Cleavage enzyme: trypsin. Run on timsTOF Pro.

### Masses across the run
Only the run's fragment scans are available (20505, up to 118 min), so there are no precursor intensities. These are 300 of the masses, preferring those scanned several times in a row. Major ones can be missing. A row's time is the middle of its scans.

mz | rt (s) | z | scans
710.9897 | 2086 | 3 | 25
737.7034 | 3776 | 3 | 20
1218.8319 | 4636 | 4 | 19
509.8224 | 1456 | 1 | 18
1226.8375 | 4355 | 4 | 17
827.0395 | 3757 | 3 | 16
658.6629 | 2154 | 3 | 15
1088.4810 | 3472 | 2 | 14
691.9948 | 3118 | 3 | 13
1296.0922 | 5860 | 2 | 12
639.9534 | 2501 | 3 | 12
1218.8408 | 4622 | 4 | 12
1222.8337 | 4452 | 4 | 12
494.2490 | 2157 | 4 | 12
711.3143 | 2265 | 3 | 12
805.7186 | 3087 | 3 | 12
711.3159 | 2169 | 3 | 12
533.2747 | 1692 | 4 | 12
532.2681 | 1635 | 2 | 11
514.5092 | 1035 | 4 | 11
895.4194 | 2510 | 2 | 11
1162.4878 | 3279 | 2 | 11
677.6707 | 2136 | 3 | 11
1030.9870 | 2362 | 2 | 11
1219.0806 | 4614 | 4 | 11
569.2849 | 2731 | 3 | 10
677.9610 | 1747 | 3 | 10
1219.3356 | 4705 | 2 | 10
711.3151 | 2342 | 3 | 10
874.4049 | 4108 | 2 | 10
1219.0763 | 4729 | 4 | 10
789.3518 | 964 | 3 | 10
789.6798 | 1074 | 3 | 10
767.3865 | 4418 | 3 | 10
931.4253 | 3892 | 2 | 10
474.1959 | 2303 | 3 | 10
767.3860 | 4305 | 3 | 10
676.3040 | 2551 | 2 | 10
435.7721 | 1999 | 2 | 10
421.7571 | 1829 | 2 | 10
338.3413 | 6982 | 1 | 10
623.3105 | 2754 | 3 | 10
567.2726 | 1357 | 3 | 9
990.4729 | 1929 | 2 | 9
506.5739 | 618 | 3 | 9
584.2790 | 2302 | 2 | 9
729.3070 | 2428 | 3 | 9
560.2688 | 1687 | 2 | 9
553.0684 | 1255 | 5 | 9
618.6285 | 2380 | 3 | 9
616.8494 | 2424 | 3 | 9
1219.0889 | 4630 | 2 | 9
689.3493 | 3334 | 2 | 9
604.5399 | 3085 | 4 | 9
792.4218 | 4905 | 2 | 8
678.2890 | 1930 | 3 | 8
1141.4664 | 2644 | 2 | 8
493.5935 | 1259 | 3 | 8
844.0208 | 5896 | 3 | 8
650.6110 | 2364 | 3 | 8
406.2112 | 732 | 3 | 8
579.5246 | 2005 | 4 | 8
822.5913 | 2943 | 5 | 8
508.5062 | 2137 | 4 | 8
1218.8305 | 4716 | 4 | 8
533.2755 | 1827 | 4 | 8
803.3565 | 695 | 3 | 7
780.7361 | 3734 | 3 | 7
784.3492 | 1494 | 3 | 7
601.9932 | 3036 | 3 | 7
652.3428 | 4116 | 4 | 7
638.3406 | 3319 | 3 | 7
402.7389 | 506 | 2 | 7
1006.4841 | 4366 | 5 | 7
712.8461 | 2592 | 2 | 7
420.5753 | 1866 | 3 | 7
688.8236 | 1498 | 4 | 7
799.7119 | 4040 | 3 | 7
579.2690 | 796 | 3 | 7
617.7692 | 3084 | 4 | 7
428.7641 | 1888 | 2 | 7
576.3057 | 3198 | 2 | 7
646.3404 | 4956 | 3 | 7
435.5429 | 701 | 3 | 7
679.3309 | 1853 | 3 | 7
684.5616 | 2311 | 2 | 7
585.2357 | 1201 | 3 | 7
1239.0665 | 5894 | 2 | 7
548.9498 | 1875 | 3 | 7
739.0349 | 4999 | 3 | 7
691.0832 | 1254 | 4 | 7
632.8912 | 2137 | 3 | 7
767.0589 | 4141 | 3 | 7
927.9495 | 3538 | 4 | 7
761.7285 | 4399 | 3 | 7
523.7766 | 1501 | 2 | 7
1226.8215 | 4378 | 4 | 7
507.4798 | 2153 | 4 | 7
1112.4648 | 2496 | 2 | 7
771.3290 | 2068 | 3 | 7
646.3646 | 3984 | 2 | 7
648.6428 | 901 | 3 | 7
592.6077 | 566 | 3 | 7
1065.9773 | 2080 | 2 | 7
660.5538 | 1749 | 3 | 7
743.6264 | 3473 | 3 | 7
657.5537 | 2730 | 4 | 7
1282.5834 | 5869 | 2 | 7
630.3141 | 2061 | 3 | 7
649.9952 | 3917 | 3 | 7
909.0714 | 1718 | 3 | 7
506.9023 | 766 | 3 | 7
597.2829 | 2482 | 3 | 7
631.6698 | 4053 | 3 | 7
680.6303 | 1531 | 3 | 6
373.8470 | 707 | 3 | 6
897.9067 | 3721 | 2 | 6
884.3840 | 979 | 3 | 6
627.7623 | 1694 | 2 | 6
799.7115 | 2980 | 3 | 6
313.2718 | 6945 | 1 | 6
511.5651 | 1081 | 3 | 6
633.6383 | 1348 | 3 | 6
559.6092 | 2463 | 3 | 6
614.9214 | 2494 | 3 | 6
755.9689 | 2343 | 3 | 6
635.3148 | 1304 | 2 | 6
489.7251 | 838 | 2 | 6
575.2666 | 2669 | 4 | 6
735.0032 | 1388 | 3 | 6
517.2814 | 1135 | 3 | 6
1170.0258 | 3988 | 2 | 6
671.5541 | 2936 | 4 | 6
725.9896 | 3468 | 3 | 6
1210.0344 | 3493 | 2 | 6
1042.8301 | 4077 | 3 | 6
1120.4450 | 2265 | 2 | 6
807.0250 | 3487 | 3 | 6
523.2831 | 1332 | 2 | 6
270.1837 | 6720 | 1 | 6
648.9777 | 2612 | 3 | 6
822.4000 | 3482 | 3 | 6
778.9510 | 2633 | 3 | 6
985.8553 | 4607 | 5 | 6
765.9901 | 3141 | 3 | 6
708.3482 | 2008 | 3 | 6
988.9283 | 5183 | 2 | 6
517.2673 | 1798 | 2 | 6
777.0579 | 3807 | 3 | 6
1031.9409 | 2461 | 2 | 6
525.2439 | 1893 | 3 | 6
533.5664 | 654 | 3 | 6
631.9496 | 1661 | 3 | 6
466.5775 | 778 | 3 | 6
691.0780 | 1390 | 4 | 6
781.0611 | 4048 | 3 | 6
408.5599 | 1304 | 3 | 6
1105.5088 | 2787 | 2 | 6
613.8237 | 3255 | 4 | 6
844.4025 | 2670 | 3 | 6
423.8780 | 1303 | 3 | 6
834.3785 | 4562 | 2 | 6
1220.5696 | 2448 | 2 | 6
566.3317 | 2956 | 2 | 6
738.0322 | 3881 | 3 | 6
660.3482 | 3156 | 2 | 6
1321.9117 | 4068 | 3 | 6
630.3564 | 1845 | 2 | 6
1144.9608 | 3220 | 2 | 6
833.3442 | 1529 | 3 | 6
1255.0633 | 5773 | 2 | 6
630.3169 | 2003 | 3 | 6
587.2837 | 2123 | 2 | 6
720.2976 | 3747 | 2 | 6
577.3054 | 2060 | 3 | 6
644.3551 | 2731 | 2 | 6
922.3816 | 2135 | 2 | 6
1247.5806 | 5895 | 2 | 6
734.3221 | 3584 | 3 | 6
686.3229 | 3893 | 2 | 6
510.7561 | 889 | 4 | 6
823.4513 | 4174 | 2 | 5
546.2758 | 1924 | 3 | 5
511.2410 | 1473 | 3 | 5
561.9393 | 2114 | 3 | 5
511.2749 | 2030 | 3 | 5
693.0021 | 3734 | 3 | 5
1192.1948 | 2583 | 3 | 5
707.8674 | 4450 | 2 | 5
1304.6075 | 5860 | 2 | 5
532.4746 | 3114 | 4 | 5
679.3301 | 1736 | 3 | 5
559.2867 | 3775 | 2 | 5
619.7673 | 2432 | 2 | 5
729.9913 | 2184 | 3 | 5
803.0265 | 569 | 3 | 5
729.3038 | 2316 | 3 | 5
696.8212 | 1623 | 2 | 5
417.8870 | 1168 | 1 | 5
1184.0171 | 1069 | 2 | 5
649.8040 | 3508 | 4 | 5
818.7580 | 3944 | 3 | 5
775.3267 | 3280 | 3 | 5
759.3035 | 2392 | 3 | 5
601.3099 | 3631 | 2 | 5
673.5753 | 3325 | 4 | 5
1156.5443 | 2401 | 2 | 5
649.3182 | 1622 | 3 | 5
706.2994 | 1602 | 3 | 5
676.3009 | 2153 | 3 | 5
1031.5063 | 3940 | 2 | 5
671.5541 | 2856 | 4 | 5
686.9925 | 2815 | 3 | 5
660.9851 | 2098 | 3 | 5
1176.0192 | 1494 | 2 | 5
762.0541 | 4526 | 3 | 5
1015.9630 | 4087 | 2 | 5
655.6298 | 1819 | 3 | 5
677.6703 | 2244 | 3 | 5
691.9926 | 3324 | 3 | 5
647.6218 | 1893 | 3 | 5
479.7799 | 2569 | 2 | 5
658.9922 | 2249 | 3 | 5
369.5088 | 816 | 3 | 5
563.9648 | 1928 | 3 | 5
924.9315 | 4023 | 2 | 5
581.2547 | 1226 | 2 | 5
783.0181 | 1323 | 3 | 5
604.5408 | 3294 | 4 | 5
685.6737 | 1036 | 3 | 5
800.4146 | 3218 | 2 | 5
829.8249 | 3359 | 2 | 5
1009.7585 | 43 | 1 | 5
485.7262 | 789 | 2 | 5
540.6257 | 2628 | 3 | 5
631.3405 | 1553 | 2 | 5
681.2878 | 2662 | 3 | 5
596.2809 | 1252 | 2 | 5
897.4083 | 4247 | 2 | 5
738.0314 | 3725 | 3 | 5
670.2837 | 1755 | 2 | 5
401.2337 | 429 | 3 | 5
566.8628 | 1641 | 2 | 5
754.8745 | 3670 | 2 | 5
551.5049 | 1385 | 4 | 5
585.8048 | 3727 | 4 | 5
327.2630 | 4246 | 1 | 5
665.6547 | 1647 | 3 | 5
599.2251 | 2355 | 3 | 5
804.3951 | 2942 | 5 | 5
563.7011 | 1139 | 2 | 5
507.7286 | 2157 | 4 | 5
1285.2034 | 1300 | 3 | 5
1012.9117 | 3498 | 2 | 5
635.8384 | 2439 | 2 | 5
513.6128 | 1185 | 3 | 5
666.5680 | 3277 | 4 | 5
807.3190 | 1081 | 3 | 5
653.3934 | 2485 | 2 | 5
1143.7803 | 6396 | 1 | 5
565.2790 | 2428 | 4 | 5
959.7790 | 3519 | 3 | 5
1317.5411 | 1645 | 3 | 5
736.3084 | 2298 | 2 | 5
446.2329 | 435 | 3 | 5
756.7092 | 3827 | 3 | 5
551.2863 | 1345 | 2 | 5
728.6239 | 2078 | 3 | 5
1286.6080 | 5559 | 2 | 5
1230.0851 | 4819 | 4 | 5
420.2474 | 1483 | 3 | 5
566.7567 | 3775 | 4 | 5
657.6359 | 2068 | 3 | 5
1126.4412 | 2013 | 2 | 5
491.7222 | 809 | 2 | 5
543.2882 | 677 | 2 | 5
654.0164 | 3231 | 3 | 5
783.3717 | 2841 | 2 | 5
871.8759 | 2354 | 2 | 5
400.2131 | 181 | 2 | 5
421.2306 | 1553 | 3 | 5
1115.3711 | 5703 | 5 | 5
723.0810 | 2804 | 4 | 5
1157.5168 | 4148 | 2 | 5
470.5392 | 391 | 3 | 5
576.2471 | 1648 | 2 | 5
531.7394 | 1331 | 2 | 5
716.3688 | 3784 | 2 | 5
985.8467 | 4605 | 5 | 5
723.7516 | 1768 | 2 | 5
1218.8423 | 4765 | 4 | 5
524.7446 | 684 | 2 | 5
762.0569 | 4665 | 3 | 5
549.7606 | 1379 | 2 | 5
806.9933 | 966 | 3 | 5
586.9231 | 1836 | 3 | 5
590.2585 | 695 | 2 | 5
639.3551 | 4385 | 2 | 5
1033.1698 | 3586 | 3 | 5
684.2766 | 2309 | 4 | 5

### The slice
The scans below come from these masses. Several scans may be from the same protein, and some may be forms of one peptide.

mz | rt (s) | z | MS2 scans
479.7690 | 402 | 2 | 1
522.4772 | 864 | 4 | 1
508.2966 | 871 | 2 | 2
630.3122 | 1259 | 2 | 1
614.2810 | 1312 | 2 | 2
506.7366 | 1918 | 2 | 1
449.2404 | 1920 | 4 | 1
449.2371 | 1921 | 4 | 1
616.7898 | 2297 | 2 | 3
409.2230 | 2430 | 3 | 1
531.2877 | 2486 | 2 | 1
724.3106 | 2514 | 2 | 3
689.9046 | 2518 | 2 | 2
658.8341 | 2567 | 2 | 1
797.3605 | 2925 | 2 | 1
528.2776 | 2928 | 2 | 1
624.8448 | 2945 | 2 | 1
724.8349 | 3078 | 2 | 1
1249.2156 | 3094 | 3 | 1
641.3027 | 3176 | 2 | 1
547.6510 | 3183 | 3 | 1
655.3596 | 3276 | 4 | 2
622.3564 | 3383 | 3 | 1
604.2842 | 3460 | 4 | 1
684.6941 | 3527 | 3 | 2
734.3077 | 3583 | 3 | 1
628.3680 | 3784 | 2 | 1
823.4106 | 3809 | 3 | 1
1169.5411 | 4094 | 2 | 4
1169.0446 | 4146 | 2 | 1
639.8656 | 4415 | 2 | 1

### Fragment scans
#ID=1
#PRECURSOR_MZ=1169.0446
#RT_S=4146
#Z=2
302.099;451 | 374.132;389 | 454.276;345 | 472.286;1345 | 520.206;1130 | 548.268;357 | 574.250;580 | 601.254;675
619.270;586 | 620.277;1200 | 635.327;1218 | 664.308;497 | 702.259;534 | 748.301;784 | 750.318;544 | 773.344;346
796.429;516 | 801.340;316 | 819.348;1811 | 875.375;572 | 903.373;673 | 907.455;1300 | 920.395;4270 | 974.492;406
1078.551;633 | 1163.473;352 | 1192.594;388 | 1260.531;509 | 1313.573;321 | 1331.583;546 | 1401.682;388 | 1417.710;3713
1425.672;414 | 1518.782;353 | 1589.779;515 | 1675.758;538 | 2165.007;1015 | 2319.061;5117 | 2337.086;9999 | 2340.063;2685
Putative peptide: DGEAFVEATPENAVNGTYPLSR - strong
Fragment ions:
2337.086  parent+
920.395  b9+
1417.710  y13+
819.348  b8+
472.286  y4+
907.455  y8+
520.206  b5+
748.301  b7+
601.254  b6-H2O+
619.270  b6+
1331.583  b13+
1589.779  y15+
1260.531  b12+
302.099  b3+
974.492  y18-NH3++
1518.782  y14+
454.276  y4-H2O+
1313.573  b13-H2O+
801.340  b8-H2O+

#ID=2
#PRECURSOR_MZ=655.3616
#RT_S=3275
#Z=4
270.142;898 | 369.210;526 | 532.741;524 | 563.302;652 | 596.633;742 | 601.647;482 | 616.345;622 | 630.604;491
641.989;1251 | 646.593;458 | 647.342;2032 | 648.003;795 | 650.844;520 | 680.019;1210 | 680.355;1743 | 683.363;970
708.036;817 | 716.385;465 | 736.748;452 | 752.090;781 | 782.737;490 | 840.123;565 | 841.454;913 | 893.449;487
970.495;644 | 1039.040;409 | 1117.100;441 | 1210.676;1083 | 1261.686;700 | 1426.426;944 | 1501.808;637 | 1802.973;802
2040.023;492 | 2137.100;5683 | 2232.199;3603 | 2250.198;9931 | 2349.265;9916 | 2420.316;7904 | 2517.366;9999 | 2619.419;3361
Putative peptide: TPAVLVVHENRGLNPYIEDVARR - strong
Fragment ions:
2517.366  y22+
2250.198  y19+
2349.265  y20+
2420.316  y21+
2137.100  y18+
2232.199  y19-H2O+
680.355  y17+++ M+1
680.019  y17+++
1210.676  y21++
841.454  y7-NH3+
270.142  b3+
616.345  y5+
369.210  b4+
650.844  parent-H2O++++
1117.100  y19-NH3++

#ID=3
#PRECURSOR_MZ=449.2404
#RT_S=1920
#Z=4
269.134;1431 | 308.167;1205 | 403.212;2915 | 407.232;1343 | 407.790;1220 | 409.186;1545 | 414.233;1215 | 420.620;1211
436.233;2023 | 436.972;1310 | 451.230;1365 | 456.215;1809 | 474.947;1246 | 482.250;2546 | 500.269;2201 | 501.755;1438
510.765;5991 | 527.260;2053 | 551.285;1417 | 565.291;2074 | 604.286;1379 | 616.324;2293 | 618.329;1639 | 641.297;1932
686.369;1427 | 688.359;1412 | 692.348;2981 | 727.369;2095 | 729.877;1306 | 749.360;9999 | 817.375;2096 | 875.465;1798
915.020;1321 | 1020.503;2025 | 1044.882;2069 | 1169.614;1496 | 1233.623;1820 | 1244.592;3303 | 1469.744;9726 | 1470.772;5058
Putative peptide: NLPHVNVGTIGHVDHGK - very strong
Fragment ions:
749.360  y7+
1469.744  y14+
510.765  y10++
692.348  y6+
482.250  y9++
727.369  b14++
1020.503  y10+
1233.623  y12+
456.215  y4+
501.755  y10-H2O++
551.285  y11-H2O++
308.167  int(IGH)

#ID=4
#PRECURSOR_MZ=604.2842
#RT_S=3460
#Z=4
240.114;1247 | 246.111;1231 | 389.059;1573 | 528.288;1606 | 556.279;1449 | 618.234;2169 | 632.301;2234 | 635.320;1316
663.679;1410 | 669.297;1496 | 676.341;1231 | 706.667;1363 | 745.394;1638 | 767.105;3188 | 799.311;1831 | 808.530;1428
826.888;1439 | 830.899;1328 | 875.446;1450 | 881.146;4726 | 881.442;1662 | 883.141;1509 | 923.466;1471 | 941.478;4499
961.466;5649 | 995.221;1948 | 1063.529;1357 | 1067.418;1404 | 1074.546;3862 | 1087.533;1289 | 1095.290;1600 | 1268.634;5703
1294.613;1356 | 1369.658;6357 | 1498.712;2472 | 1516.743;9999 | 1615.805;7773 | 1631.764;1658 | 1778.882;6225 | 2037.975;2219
Putative peptide: SDSSGTTYVFTGHLSEINSHFK - strong
Fragment ions:
1516.743  y13+
1615.805  y14+
1369.658  y12+
1778.882  y15+
1268.634  y11+
961.466  y8+
1074.546  y9+
1498.712  y13-H2O+
632.301  y5+
2037.975  y18+
618.234  b7-H2O+
799.311  b8+
881.442  y15-NH3++
745.394  y6+
676.341  y12-H2O++

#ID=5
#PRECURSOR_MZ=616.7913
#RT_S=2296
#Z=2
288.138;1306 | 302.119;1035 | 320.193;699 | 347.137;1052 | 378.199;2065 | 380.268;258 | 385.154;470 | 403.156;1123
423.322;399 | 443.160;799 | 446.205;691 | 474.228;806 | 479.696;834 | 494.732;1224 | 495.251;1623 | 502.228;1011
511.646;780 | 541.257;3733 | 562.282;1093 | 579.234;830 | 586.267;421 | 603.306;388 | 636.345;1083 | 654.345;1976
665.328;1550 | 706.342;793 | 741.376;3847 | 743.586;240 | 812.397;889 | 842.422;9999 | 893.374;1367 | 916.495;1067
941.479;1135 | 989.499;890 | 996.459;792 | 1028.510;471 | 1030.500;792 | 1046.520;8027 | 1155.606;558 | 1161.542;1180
Putative peptide: ADGFTSIYGSSK - very strong
Fragment ions:
842.422  y8+
1046.520  y10+
741.376  y7+
541.257  y5+
378.199  y4+
654.345  y6+
495.251  y9++
1161.542  y11+
636.345  y6-H2O+
989.499  y9+
579.234  b6+
1028.510  y10-H2O+

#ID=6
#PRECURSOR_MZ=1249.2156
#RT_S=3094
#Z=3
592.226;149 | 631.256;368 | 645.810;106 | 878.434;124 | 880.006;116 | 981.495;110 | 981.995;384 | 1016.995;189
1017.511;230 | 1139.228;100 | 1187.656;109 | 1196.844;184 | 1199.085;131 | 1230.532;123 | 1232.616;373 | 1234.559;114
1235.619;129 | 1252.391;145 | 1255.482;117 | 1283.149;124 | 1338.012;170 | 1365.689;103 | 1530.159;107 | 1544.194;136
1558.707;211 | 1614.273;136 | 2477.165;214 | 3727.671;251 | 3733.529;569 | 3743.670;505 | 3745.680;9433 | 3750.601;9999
Putative peptide: DDATVEGC[+57.0215]DGYVASTTAAPAPAPAPAPAPM[+15.9949]PAAM[+15.9949]TDKK - weak
Fragment ions:
3745.680  parent+
1232.616  y26++
631.256  b6+
1016.995  y21++
981.495  y20++

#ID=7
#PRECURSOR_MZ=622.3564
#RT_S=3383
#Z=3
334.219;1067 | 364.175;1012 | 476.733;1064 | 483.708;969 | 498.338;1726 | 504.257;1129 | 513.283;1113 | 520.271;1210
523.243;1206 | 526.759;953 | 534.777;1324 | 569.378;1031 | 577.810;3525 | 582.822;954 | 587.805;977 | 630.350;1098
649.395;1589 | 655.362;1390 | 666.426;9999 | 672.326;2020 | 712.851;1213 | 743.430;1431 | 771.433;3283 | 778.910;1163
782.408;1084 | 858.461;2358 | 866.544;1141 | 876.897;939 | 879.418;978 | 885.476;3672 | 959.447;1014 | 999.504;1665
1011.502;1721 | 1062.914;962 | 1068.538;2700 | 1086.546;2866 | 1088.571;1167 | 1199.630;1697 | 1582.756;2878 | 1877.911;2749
Putative peptide: ERIATTVNNSLPAPILR - strong
Fragment ions:
666.426  y6+
885.476  b8+
771.433  b7+
1086.546  b10+
1068.538  b10-H2O+
498.338  y4+
1199.630  b11+
649.395  y6-NH3+
534.777  b10-H2O++
866.544  y8+
569.378  y5+

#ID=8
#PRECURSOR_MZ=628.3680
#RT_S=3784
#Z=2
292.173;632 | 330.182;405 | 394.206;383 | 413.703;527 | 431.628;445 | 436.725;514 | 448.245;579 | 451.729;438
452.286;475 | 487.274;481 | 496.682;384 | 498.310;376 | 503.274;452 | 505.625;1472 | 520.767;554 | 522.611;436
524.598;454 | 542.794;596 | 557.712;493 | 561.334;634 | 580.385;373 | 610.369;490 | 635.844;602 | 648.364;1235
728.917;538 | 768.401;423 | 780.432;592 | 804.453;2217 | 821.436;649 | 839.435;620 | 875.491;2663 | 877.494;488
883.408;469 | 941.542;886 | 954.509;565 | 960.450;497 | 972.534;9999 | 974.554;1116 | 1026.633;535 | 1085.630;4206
Putative peptide: GILPAGVSISSVR - very strong
Fragment ions:
972.534  y10+
1085.630  y11+
875.491  y9+
804.453  y8+
648.364  y6+
561.334  y5+
448.245  y4+
452.286  b5+

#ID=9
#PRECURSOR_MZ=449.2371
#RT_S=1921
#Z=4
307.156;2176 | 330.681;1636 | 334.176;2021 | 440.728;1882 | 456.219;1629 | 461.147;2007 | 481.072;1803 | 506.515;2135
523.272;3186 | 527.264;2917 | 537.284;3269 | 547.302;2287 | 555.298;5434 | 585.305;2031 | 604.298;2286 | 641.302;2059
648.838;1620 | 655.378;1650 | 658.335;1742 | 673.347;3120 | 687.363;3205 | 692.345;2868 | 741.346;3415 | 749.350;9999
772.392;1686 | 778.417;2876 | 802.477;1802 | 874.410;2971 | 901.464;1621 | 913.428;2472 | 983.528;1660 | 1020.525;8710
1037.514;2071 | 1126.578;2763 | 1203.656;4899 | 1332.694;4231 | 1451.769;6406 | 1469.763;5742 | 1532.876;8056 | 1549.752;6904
Same precursor as scan 3 and at about the same time. Recurring here: that scan's y4+, y6+, y10+ and y14+.
Putative peptide: NLPHVNVGTIGHVDHGK - strong
Fragment ions:
1020.525  y10+
1451.769  y14-H2O+
1469.763  y14+
555.298  y5+
1332.694  y13+
537.284  y5-H2O+
692.345  y6+
547.302  int(PHVNV)
658.335  b6-NH3+
456.219  y4+

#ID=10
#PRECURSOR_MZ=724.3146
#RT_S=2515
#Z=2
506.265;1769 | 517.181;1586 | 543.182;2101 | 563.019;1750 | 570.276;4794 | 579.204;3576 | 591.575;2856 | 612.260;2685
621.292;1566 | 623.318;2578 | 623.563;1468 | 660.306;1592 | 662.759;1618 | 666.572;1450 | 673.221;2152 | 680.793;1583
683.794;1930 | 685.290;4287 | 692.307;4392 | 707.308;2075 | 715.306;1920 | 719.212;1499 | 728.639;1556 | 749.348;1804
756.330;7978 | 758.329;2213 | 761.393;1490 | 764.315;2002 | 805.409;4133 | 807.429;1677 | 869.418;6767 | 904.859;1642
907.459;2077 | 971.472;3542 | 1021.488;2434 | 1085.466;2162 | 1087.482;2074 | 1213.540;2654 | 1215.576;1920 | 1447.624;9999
Putative peptide: SM[+15.9949]QDTLADM[+15.9949]FTR - very strong
Fragment ions:
756.330  y6+
869.418  y7+
570.276  y4+
692.307  parent-CH4SO++
685.290  y5+
579.204  b5+
1213.540  y10+
1021.488  y9-CH4SO+
1085.466  y9+
715.306  parent-H2O++
506.265  y4-CH4SO+
680.793  y11++
621.292  y5-CH4SO+

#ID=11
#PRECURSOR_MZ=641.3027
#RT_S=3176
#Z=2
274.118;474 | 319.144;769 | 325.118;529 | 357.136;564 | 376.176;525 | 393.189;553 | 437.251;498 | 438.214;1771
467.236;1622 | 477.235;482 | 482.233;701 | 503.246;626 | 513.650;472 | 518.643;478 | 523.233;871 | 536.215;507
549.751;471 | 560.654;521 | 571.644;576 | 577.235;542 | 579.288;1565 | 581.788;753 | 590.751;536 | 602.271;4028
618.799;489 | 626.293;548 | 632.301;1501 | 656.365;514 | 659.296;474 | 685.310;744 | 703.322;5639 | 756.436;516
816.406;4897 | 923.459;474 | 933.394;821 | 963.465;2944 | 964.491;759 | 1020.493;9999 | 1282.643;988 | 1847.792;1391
Putative peptide: [+57.0215]-GFGFITPEDGGK - moderate
Fragment ions:
1020.493  y10+
703.322  y7+
816.406  y8+
602.271  y6+
963.465  y9+
579.288  b5+
632.301  parent-H2O++
319.144  b3+
685.310  y7-H2O+
482.233  y9++
376.176  y4+

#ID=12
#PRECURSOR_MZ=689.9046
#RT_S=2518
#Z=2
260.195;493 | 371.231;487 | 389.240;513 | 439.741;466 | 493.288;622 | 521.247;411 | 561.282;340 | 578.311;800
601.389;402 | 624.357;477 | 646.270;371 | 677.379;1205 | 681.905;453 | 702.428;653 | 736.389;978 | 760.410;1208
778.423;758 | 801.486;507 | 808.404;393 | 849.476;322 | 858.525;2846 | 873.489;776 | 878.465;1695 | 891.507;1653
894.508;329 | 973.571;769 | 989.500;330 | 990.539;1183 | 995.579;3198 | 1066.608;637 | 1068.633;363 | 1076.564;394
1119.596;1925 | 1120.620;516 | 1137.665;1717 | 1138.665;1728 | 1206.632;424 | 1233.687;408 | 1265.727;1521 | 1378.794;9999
Putative peptide: LQAAHGVTIVELK - very strong
Fragment ions:
1378.794  parent+
995.579  y9+
858.525  y8+
1119.596  b11+
1138.665  y11+ M+1
1137.665  y11+
891.507  b9+
1265.727  y12+
760.410  b8-H2O+
677.379  b7+
578.311  b6+
873.489  b9-H2O+
778.423  b8+
702.428  y6+
1066.608  y10+
1120.620  y11-NH3+
389.240  y3+
260.195  y2+
371.231  y3-H2O+
624.357  y12-H2O++
601.389  y5+
561.282  b6-NH3+

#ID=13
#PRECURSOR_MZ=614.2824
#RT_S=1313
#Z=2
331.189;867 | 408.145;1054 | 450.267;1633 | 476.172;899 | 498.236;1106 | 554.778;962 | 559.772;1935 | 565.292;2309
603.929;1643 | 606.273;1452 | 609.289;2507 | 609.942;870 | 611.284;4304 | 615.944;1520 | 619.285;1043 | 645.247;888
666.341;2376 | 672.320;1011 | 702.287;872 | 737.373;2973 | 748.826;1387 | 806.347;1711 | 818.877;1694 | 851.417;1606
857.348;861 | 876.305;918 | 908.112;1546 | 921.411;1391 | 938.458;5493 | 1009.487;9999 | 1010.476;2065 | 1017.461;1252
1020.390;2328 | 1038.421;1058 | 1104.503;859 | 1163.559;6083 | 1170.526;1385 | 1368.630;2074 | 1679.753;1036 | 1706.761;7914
Putative peptide: AM[+15.9949]ASNATDGFVK - very strong
Fragment ions:
1009.487  y10+
938.458  y9+
737.373  y7+
666.341  y6+
565.292  y5+
450.267  y4+
851.417  y8+
1017.461  b11-CH4SO+

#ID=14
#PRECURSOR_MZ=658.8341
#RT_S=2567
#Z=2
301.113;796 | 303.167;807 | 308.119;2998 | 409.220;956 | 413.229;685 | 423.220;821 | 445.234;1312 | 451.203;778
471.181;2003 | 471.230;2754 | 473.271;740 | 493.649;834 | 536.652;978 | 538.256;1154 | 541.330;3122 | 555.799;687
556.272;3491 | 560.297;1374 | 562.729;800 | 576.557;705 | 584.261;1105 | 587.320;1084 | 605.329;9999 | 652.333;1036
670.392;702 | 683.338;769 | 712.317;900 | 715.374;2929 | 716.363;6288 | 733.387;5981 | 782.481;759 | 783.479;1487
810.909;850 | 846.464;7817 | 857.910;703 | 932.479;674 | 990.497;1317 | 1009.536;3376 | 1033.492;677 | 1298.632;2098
Putative peptide: SGYYIQPTLM[+15.9949]K - strong
Fragment ions:
605.329  y5+
846.464  y7+
716.363  y6-NH3+
733.387  y6+
556.272  a5+
1009.536  y8+
541.330  y5-CH4SO+
308.119  b3+
715.374  y6-H2O+
471.181  b4+
584.261  b5+
587.320  y5-H2O+
712.317  b6+
303.167  y5++

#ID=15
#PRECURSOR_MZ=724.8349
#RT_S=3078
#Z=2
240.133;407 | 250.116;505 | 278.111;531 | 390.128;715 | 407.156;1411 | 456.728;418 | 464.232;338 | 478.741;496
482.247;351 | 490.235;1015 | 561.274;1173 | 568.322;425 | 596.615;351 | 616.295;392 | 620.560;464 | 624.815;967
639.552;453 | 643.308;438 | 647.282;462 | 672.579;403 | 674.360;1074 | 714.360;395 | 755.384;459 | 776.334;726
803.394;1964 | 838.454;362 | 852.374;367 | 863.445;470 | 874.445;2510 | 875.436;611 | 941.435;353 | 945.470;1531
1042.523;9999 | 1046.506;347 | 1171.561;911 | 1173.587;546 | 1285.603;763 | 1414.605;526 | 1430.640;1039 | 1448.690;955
Putative peptide: YNEPAAELAWER - very strong
Fragment ions:
1042.523  y9+
874.445  y7+
803.394  y6+
945.470  y8+
407.156  b3+
561.274  y4+
674.360  y5+
490.235  y3+
1171.561  y10+
1285.603  y11+
390.128  b3-NH3+
278.111  b2+
250.116  a2+
643.308  y11++
240.133  int(PAA)
941.435  b9-H2O+
464.232  y8-H2O++

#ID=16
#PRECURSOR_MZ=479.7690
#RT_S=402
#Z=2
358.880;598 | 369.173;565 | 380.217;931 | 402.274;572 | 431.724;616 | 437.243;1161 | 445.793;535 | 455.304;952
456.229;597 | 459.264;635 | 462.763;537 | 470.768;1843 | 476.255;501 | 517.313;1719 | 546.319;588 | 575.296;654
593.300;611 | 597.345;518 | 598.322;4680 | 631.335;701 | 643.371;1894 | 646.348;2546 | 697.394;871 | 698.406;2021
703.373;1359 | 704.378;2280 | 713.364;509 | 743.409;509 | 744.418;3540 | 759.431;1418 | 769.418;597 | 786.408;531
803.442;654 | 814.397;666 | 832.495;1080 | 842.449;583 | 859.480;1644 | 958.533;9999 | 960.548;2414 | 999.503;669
Putative peptide: VRGAVDVSR - very strong
Fragment ions:
958.533  parent+
598.322  b6+
646.348  y6+
470.768  parent-H2O++
859.480  y8+
703.373  y7+
697.394  b7+
842.449  y8-NH3+
476.255  y4+

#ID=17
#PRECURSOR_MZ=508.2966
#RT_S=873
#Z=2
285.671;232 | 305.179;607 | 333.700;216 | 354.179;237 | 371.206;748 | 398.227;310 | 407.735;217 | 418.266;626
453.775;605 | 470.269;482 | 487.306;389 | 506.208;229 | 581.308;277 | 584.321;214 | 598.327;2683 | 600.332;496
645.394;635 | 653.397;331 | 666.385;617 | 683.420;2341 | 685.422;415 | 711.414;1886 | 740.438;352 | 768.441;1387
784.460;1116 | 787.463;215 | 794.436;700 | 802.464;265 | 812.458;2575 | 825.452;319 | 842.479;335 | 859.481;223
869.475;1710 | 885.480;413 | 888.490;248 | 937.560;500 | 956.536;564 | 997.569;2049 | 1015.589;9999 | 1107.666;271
Putative peptide: RVDVQITGK - very strong
Fragment ions:
1015.589  parent+
598.327  b5+
812.458  b7+
683.420  a6+
711.414  b6+
869.475  b8+
784.460  a7+
371.206  b3+
794.436  b7-H2O+
645.394  y6+
418.266  y4+
305.179  y3+
470.269  b4+
398.227  b7-NH3++
581.308  b5-NH3+
354.179  b3-NH3+
859.481  y8+

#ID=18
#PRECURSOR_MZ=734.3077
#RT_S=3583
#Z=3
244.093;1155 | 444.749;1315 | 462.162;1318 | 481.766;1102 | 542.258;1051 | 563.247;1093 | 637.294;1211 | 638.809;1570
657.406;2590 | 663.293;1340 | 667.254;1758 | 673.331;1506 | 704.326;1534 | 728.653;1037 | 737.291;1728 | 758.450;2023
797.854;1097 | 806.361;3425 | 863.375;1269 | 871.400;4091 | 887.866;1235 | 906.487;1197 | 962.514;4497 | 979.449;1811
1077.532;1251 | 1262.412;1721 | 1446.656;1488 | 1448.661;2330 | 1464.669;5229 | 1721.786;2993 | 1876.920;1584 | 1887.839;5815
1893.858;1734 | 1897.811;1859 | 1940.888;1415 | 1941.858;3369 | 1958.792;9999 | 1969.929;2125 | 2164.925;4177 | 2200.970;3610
Putative peptide: DQAM[+15.9949]QFGDNTDGM[+15.9949]TLFHLK - strong
Fragment ions:
1464.669  y13+
962.514  y8+
2200.970  parent+
1721.786  y15-H2O+
657.406  y5+
758.450  y6+
979.449  y17++
737.291  b6+
704.326  y12++
1446.656  y13-H2O+
1940.888  y17-NH3+
462.162  b4+
1077.532  y9+
244.093  b2+
481.766  y8++
797.854  y14-NH3++
728.653  parent-NH3+++

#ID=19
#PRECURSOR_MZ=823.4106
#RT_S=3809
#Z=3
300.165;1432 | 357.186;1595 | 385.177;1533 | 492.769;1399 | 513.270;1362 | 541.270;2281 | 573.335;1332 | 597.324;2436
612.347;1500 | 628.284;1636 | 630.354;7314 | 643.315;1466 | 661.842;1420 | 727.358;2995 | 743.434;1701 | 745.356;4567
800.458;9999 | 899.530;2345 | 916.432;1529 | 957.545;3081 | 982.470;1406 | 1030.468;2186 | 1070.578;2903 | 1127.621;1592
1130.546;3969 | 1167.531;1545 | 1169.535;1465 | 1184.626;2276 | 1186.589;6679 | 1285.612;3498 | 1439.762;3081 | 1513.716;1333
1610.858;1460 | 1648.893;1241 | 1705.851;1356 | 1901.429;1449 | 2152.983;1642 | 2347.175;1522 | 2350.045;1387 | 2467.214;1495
Putative peptide: no peptide assigned

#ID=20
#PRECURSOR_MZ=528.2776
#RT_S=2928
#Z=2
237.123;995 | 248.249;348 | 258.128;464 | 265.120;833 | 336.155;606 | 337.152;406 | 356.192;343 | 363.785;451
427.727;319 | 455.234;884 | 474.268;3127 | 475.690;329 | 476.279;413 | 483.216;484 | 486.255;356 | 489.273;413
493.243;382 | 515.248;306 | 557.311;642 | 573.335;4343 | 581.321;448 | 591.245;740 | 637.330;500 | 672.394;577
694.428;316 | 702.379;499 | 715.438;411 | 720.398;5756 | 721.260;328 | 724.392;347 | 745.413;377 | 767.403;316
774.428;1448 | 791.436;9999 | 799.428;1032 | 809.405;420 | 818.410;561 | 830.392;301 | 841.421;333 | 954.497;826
Putative peptide: TYAFVGLER - very strong
Fragment ions:
791.436  y7+
720.398  y6+
573.335  y5+
474.268  y4+
774.428  y7-NH3+
237.123  a2+
265.120  b2+
954.497  y8+
336.155  b3+
483.216  b4+

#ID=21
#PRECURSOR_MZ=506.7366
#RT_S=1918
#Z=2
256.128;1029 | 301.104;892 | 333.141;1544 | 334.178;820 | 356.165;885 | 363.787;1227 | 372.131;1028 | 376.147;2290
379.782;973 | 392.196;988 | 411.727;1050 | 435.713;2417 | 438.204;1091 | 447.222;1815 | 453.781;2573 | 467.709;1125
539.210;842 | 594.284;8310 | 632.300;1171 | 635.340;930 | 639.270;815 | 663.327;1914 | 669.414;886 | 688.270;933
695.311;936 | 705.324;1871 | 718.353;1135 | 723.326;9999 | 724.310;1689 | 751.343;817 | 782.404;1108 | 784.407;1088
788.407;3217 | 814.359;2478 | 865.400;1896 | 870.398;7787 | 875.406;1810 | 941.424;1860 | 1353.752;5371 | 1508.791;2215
Putative peptide: AAFEFANDK - very strong
Fragment ions:
723.326  y6+
594.284  y5+
870.398  y7+
705.324  y6-H2O+
941.424  y8+
447.222  y4+
751.343  b7+

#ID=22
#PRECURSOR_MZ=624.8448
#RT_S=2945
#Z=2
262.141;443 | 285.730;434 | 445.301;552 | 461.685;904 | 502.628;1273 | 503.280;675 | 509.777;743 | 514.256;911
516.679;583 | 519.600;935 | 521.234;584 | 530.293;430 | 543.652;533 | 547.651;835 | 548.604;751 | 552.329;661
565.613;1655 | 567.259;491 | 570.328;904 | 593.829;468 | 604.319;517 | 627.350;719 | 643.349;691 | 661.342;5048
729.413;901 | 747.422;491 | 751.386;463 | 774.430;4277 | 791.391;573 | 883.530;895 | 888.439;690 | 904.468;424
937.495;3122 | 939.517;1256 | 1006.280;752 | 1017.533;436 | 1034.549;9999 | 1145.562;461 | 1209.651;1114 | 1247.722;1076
Putative peptide: LTPYLGTLQDK - very strong
Fragment ions:
1034.549  y9+
661.342  y6+
774.430  y7+
937.495  y8+
570.328  b5-H2O+
627.350  b6-H2O+
643.349  y6-H2O+
503.280  y4+
604.319  y5+
262.141  y2+
1017.533  y9-NH3+

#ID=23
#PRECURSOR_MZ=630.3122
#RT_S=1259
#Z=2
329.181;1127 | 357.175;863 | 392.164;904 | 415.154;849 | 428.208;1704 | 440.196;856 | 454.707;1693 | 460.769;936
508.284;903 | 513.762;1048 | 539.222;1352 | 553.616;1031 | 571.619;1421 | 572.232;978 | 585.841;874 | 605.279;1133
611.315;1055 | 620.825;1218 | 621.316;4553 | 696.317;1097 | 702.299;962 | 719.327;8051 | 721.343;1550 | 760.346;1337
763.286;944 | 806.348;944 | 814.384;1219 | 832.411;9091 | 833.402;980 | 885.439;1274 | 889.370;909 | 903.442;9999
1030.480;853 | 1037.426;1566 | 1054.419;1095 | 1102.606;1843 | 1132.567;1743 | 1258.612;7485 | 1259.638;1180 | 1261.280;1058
Putative peptide: AGDLALNETNNK - strong
Fragment ions:
903.442  y8+
832.411  y7+
719.327  y6+
621.316  parent-H2O++
428.208  b5+
885.439  b9+
814.384  y7-H2O+
605.279  y5+
329.181  a4+
702.299  y6-NH3+
357.175  b4+

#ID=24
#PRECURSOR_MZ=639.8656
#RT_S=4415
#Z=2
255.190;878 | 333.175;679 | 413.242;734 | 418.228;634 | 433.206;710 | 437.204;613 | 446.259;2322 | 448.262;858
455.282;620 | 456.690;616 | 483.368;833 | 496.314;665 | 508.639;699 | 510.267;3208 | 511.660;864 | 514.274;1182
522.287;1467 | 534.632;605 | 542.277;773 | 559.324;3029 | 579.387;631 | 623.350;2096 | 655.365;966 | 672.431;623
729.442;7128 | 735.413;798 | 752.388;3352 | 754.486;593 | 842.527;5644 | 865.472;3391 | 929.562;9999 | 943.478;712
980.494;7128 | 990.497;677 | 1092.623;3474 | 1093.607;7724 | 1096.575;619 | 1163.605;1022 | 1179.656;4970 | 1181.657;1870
Putative peptide: VSYSLGLILGEK - very strong
Fragment ions:
929.562  y9+
729.442  y7+
842.527  y8+
1179.656  y11+
1092.623  y10+
446.259  y4+
333.175  y3+
672.431  y6+
437.204  b4+
Probably co-isolated: LALDLEIATYR, 2+, precursor 639.35. Ions: y4+ 510.267, y5+ 623.350, b6+ 655.365, y6+ 752.388, y7+ 865.472, y8+ 980.494

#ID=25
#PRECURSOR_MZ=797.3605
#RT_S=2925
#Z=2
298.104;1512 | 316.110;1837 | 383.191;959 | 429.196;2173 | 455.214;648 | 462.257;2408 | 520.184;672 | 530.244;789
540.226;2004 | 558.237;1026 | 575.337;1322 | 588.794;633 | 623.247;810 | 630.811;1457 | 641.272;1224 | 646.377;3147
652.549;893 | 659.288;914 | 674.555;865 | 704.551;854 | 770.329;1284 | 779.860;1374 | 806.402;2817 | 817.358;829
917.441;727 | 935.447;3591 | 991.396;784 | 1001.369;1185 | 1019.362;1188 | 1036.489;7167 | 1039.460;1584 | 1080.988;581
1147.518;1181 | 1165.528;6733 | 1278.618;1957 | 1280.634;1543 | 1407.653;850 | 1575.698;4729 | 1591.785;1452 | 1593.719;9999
Putative peptide: EGELETEC[+57.0215]AISLDK - very strong
Fragment ions:
1593.719  parent+
1036.489  y9+
1165.528  y10+
935.447  y8+
646.377  y6+
806.402  y7+
462.257  y4+
429.196  b4+
540.226  b5-H2O+
1278.618  y11+
316.110  b3+
298.104  b3-H2O+
630.811  y11-H2O++
575.337  y5+
770.329  b7-H2O+
641.272  b6-H2O+
1001.369  b9-H2O+
1147.518  y10-H2O+
558.237  b5+
659.288  b6+
1407.653  y12+
530.244  a5+
917.441  y8-H2O+

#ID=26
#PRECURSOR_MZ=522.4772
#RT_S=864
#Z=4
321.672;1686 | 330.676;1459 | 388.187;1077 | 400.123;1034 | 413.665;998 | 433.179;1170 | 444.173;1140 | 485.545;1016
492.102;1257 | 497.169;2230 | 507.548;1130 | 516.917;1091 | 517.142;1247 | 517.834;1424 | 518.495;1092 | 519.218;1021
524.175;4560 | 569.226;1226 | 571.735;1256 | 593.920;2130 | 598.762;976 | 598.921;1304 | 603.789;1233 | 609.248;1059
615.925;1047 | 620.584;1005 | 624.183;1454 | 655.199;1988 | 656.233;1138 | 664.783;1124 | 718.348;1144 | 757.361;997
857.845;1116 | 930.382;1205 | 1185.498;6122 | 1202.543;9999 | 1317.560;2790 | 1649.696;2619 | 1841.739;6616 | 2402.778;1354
Putative peptide: DLQEM[+15.9949]HDPSQDDEREAR - strong
Fragment ions:
1202.543  y10+
1841.739  b15+
1185.498  y10-NH3+
1317.560  y11+
321.672  y5-H2O++
330.676  y5++
388.187  y6++
485.545  y12+++
757.361  y6-H2O+

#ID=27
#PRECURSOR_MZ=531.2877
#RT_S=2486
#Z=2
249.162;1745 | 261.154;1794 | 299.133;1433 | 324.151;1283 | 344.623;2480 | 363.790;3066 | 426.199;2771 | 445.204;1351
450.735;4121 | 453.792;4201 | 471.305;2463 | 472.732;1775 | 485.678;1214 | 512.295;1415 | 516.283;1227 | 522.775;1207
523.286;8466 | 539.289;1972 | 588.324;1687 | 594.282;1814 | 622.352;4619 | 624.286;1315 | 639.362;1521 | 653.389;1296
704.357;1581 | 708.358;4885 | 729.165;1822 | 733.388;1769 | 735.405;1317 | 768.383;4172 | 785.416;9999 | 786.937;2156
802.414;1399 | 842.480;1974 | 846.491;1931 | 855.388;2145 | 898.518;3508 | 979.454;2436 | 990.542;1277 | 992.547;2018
Putative peptide: YLYVYVNK - very strong
Fragment ions:
785.416  y6+
523.286  y4+
622.352  y5+
768.383  y6-NH3+
898.518  y7+
426.199  int(YVY)
539.289  b4+
261.154  y2+
249.162  a2+
522.775  parent-NH3++

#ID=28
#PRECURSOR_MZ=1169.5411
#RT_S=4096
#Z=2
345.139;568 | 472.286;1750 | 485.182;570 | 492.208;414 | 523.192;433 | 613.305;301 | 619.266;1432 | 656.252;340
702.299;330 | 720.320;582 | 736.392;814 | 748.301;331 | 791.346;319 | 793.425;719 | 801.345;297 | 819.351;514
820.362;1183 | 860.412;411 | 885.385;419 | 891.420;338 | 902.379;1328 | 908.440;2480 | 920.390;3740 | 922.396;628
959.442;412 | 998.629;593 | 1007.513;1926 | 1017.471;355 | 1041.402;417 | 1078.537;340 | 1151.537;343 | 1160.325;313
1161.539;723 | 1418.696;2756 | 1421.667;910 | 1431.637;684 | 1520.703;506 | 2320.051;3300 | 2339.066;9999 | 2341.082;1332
Compared with scan 1, this peptide measures about 0.99 Da heavier. Shared peaks include scan 1's b6+, b7+, b8+, b9+ and y4+. Moved by the same mass: that scan's y8+ to 908.440, y13+ to 1418.696.
Putative peptide: DGEAFVEATPENAVN[+0.9840]GTYPLSR - very strong
Fragment ions:
920.390  b9+
1418.696  y13+
908.440  y8+
1007.513  y9+
472.286  y4+
619.266  b6+
902.379  b9-H2O+
736.392  y6+
793.425  y7+
720.320  a7+
819.351  b8+
860.412  y16++
1017.471  b10+
1078.537  y10+
891.420  y8-NH3+
748.301  b7+
801.345  b8-H2O+

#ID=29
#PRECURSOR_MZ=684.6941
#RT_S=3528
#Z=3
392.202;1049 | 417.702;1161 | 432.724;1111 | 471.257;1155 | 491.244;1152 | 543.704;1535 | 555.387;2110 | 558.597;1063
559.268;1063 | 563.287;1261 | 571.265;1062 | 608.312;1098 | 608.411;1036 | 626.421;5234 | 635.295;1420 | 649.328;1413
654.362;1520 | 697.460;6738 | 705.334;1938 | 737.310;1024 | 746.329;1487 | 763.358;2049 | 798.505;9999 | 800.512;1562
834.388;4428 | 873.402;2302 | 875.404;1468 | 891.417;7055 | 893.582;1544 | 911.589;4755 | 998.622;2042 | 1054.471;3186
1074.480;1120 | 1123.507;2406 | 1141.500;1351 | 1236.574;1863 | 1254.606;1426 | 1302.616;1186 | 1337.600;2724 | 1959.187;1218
Putative peptide: KVEDYQAGYSLTAAPIVVK - very strong
Fragment ions:
798.505  y8+
891.417  b8+
697.460  y7+
626.421  y6+
911.589  y9+
834.388  b7+
1054.471  b9+
1123.507  b10-H2O+
873.402  b8-H2O+
555.387  y5+
763.358  b6+
998.622  y10+
705.334  b13-NH3++
1236.574  b11-H2O+
893.582  y9-H2O+
746.329  b6-NH3+
1254.606  b11+
635.295  b5+
1141.500  b10+
417.702  b7++
571.265  b10++

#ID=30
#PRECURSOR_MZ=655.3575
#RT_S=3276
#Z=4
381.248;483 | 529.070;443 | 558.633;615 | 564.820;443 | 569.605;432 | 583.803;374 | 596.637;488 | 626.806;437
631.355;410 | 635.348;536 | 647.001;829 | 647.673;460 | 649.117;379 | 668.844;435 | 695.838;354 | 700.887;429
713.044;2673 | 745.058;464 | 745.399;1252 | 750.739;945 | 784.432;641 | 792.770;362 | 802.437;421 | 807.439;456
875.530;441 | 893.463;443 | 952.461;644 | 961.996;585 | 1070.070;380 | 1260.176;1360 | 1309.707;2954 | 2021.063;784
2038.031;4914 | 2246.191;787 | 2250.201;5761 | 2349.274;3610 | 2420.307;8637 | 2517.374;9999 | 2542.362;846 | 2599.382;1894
The same precursor as scan 2 and at about the same time. Shared peaks include that scan's y19+, y20+, y21+ and y22+.
Putative peptide: TPAVLVVHENRGLNPYIEDVARR - strong
Fragment ions:
2517.374  y22+
2420.307  y21+
2250.201  y19+
2038.031  y17+
2349.274  y20+
1309.707  parent++
713.044  y18+++
745.399  y6+
750.739  y19+++
647.001  y16+++
381.248  int(PAVL)
807.439  y21+++

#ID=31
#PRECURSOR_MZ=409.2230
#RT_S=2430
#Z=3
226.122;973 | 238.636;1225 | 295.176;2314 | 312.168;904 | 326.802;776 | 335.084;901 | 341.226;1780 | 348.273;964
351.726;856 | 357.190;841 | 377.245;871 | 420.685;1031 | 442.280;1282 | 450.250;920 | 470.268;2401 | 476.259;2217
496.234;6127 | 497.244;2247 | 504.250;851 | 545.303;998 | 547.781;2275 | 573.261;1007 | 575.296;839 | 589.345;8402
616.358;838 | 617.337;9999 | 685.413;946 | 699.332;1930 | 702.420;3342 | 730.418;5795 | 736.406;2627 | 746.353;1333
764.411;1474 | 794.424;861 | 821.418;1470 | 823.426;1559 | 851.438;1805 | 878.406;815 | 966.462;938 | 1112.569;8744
Putative peptide: LAREFIFSDK - very strong
Fragment ions:
617.337  b5+
1112.569  y9+
496.234  y4+
730.418  b6+
702.420  a6+
470.268  b4+
547.781  y9-H2O++
341.226  b3+
504.250  int(AREF)

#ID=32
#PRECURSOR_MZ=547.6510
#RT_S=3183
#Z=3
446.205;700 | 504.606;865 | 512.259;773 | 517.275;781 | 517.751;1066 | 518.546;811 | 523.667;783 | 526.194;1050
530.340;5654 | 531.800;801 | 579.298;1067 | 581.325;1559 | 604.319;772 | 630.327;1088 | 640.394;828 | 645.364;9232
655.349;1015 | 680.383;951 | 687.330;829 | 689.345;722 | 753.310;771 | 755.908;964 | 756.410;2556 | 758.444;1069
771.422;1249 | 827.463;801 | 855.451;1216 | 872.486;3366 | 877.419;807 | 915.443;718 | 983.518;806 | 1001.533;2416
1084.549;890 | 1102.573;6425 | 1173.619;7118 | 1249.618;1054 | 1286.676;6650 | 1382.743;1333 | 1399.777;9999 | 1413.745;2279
Putative peptide: LQLLATENIDGGRIK - very strong
Fragment ions:
1399.777  y13+
645.364  y6+
1173.619  y11+
1286.676  y12+
1102.573  y10+
530.340  y5+
872.486  y8+
1001.533  y9+
1382.743  y13-NH3+
855.451  y8-NH3+
758.444  y7+
755.908  y14-NH3++
1084.549  y10-H2O+
640.394  b6+
983.518  y9-H2O+

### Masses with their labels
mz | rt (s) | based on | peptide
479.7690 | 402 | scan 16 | VRGAVDVSR
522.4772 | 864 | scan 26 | DLQEM[+15.9949]HDPSQDDEREAR
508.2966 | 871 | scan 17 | RVDVQITGK
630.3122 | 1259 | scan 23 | AGDLALNETNNK
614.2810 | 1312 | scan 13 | AM[+15.9949]ASNATDGFVK
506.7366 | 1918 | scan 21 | AAFEFANDK
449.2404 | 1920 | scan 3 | NLPHVNVGTIGHVDHGK
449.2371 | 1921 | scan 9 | NLPHVNVGTIGHVDHGK
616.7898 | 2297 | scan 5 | ADGFTSIYGSSK
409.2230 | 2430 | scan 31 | LAREFIFSDK
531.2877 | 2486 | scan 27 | YLYVYVNK
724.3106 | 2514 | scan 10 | SM[+15.9949]QDTLADM[+15.9949]FTR
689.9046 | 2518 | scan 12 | LQAAHGVTIVELK
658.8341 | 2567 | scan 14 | SGYYIQPTLM[+15.9949]K
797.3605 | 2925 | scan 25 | EGELETEC[+57.0215]AISLDK
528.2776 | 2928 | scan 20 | TYAFVGLER
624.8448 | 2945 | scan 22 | LTPYLGTLQDK
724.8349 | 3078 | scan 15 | YNEPAAELAWER
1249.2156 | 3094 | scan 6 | DDATVEGC[+57.0215]DGYVASTTAAPAPAPAPAPAPM[+15.9949]PAAM[+15.9949]TDKK (uncertain)
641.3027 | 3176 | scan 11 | [+57.0215]-GFGFITPEDGGK (uncertain)
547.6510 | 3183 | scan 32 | LQLLATENIDGGRIK
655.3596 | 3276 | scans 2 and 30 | TPAVLVVHENRGLNPYIEDVARR
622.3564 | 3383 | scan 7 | ERIATTVNNSLPAPILR
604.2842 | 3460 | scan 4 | SDSSGTTYVFTGHLSEINSHFK
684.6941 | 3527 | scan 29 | KVEDYQAGYSLTAAPIVVK
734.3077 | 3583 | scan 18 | DQAM[+15.9949]QFGDNTDGM[+15.9949]TLFHLK
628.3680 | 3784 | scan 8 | GILPAGVSISSVR
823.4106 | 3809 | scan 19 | unlabelled
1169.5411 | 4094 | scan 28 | DGEAFVEATPENAVN[+0.9840]GTYPLSR
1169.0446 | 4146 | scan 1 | DGEAFVEATPENAVNGTYPLSR
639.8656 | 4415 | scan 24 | VSYSLGLILGEK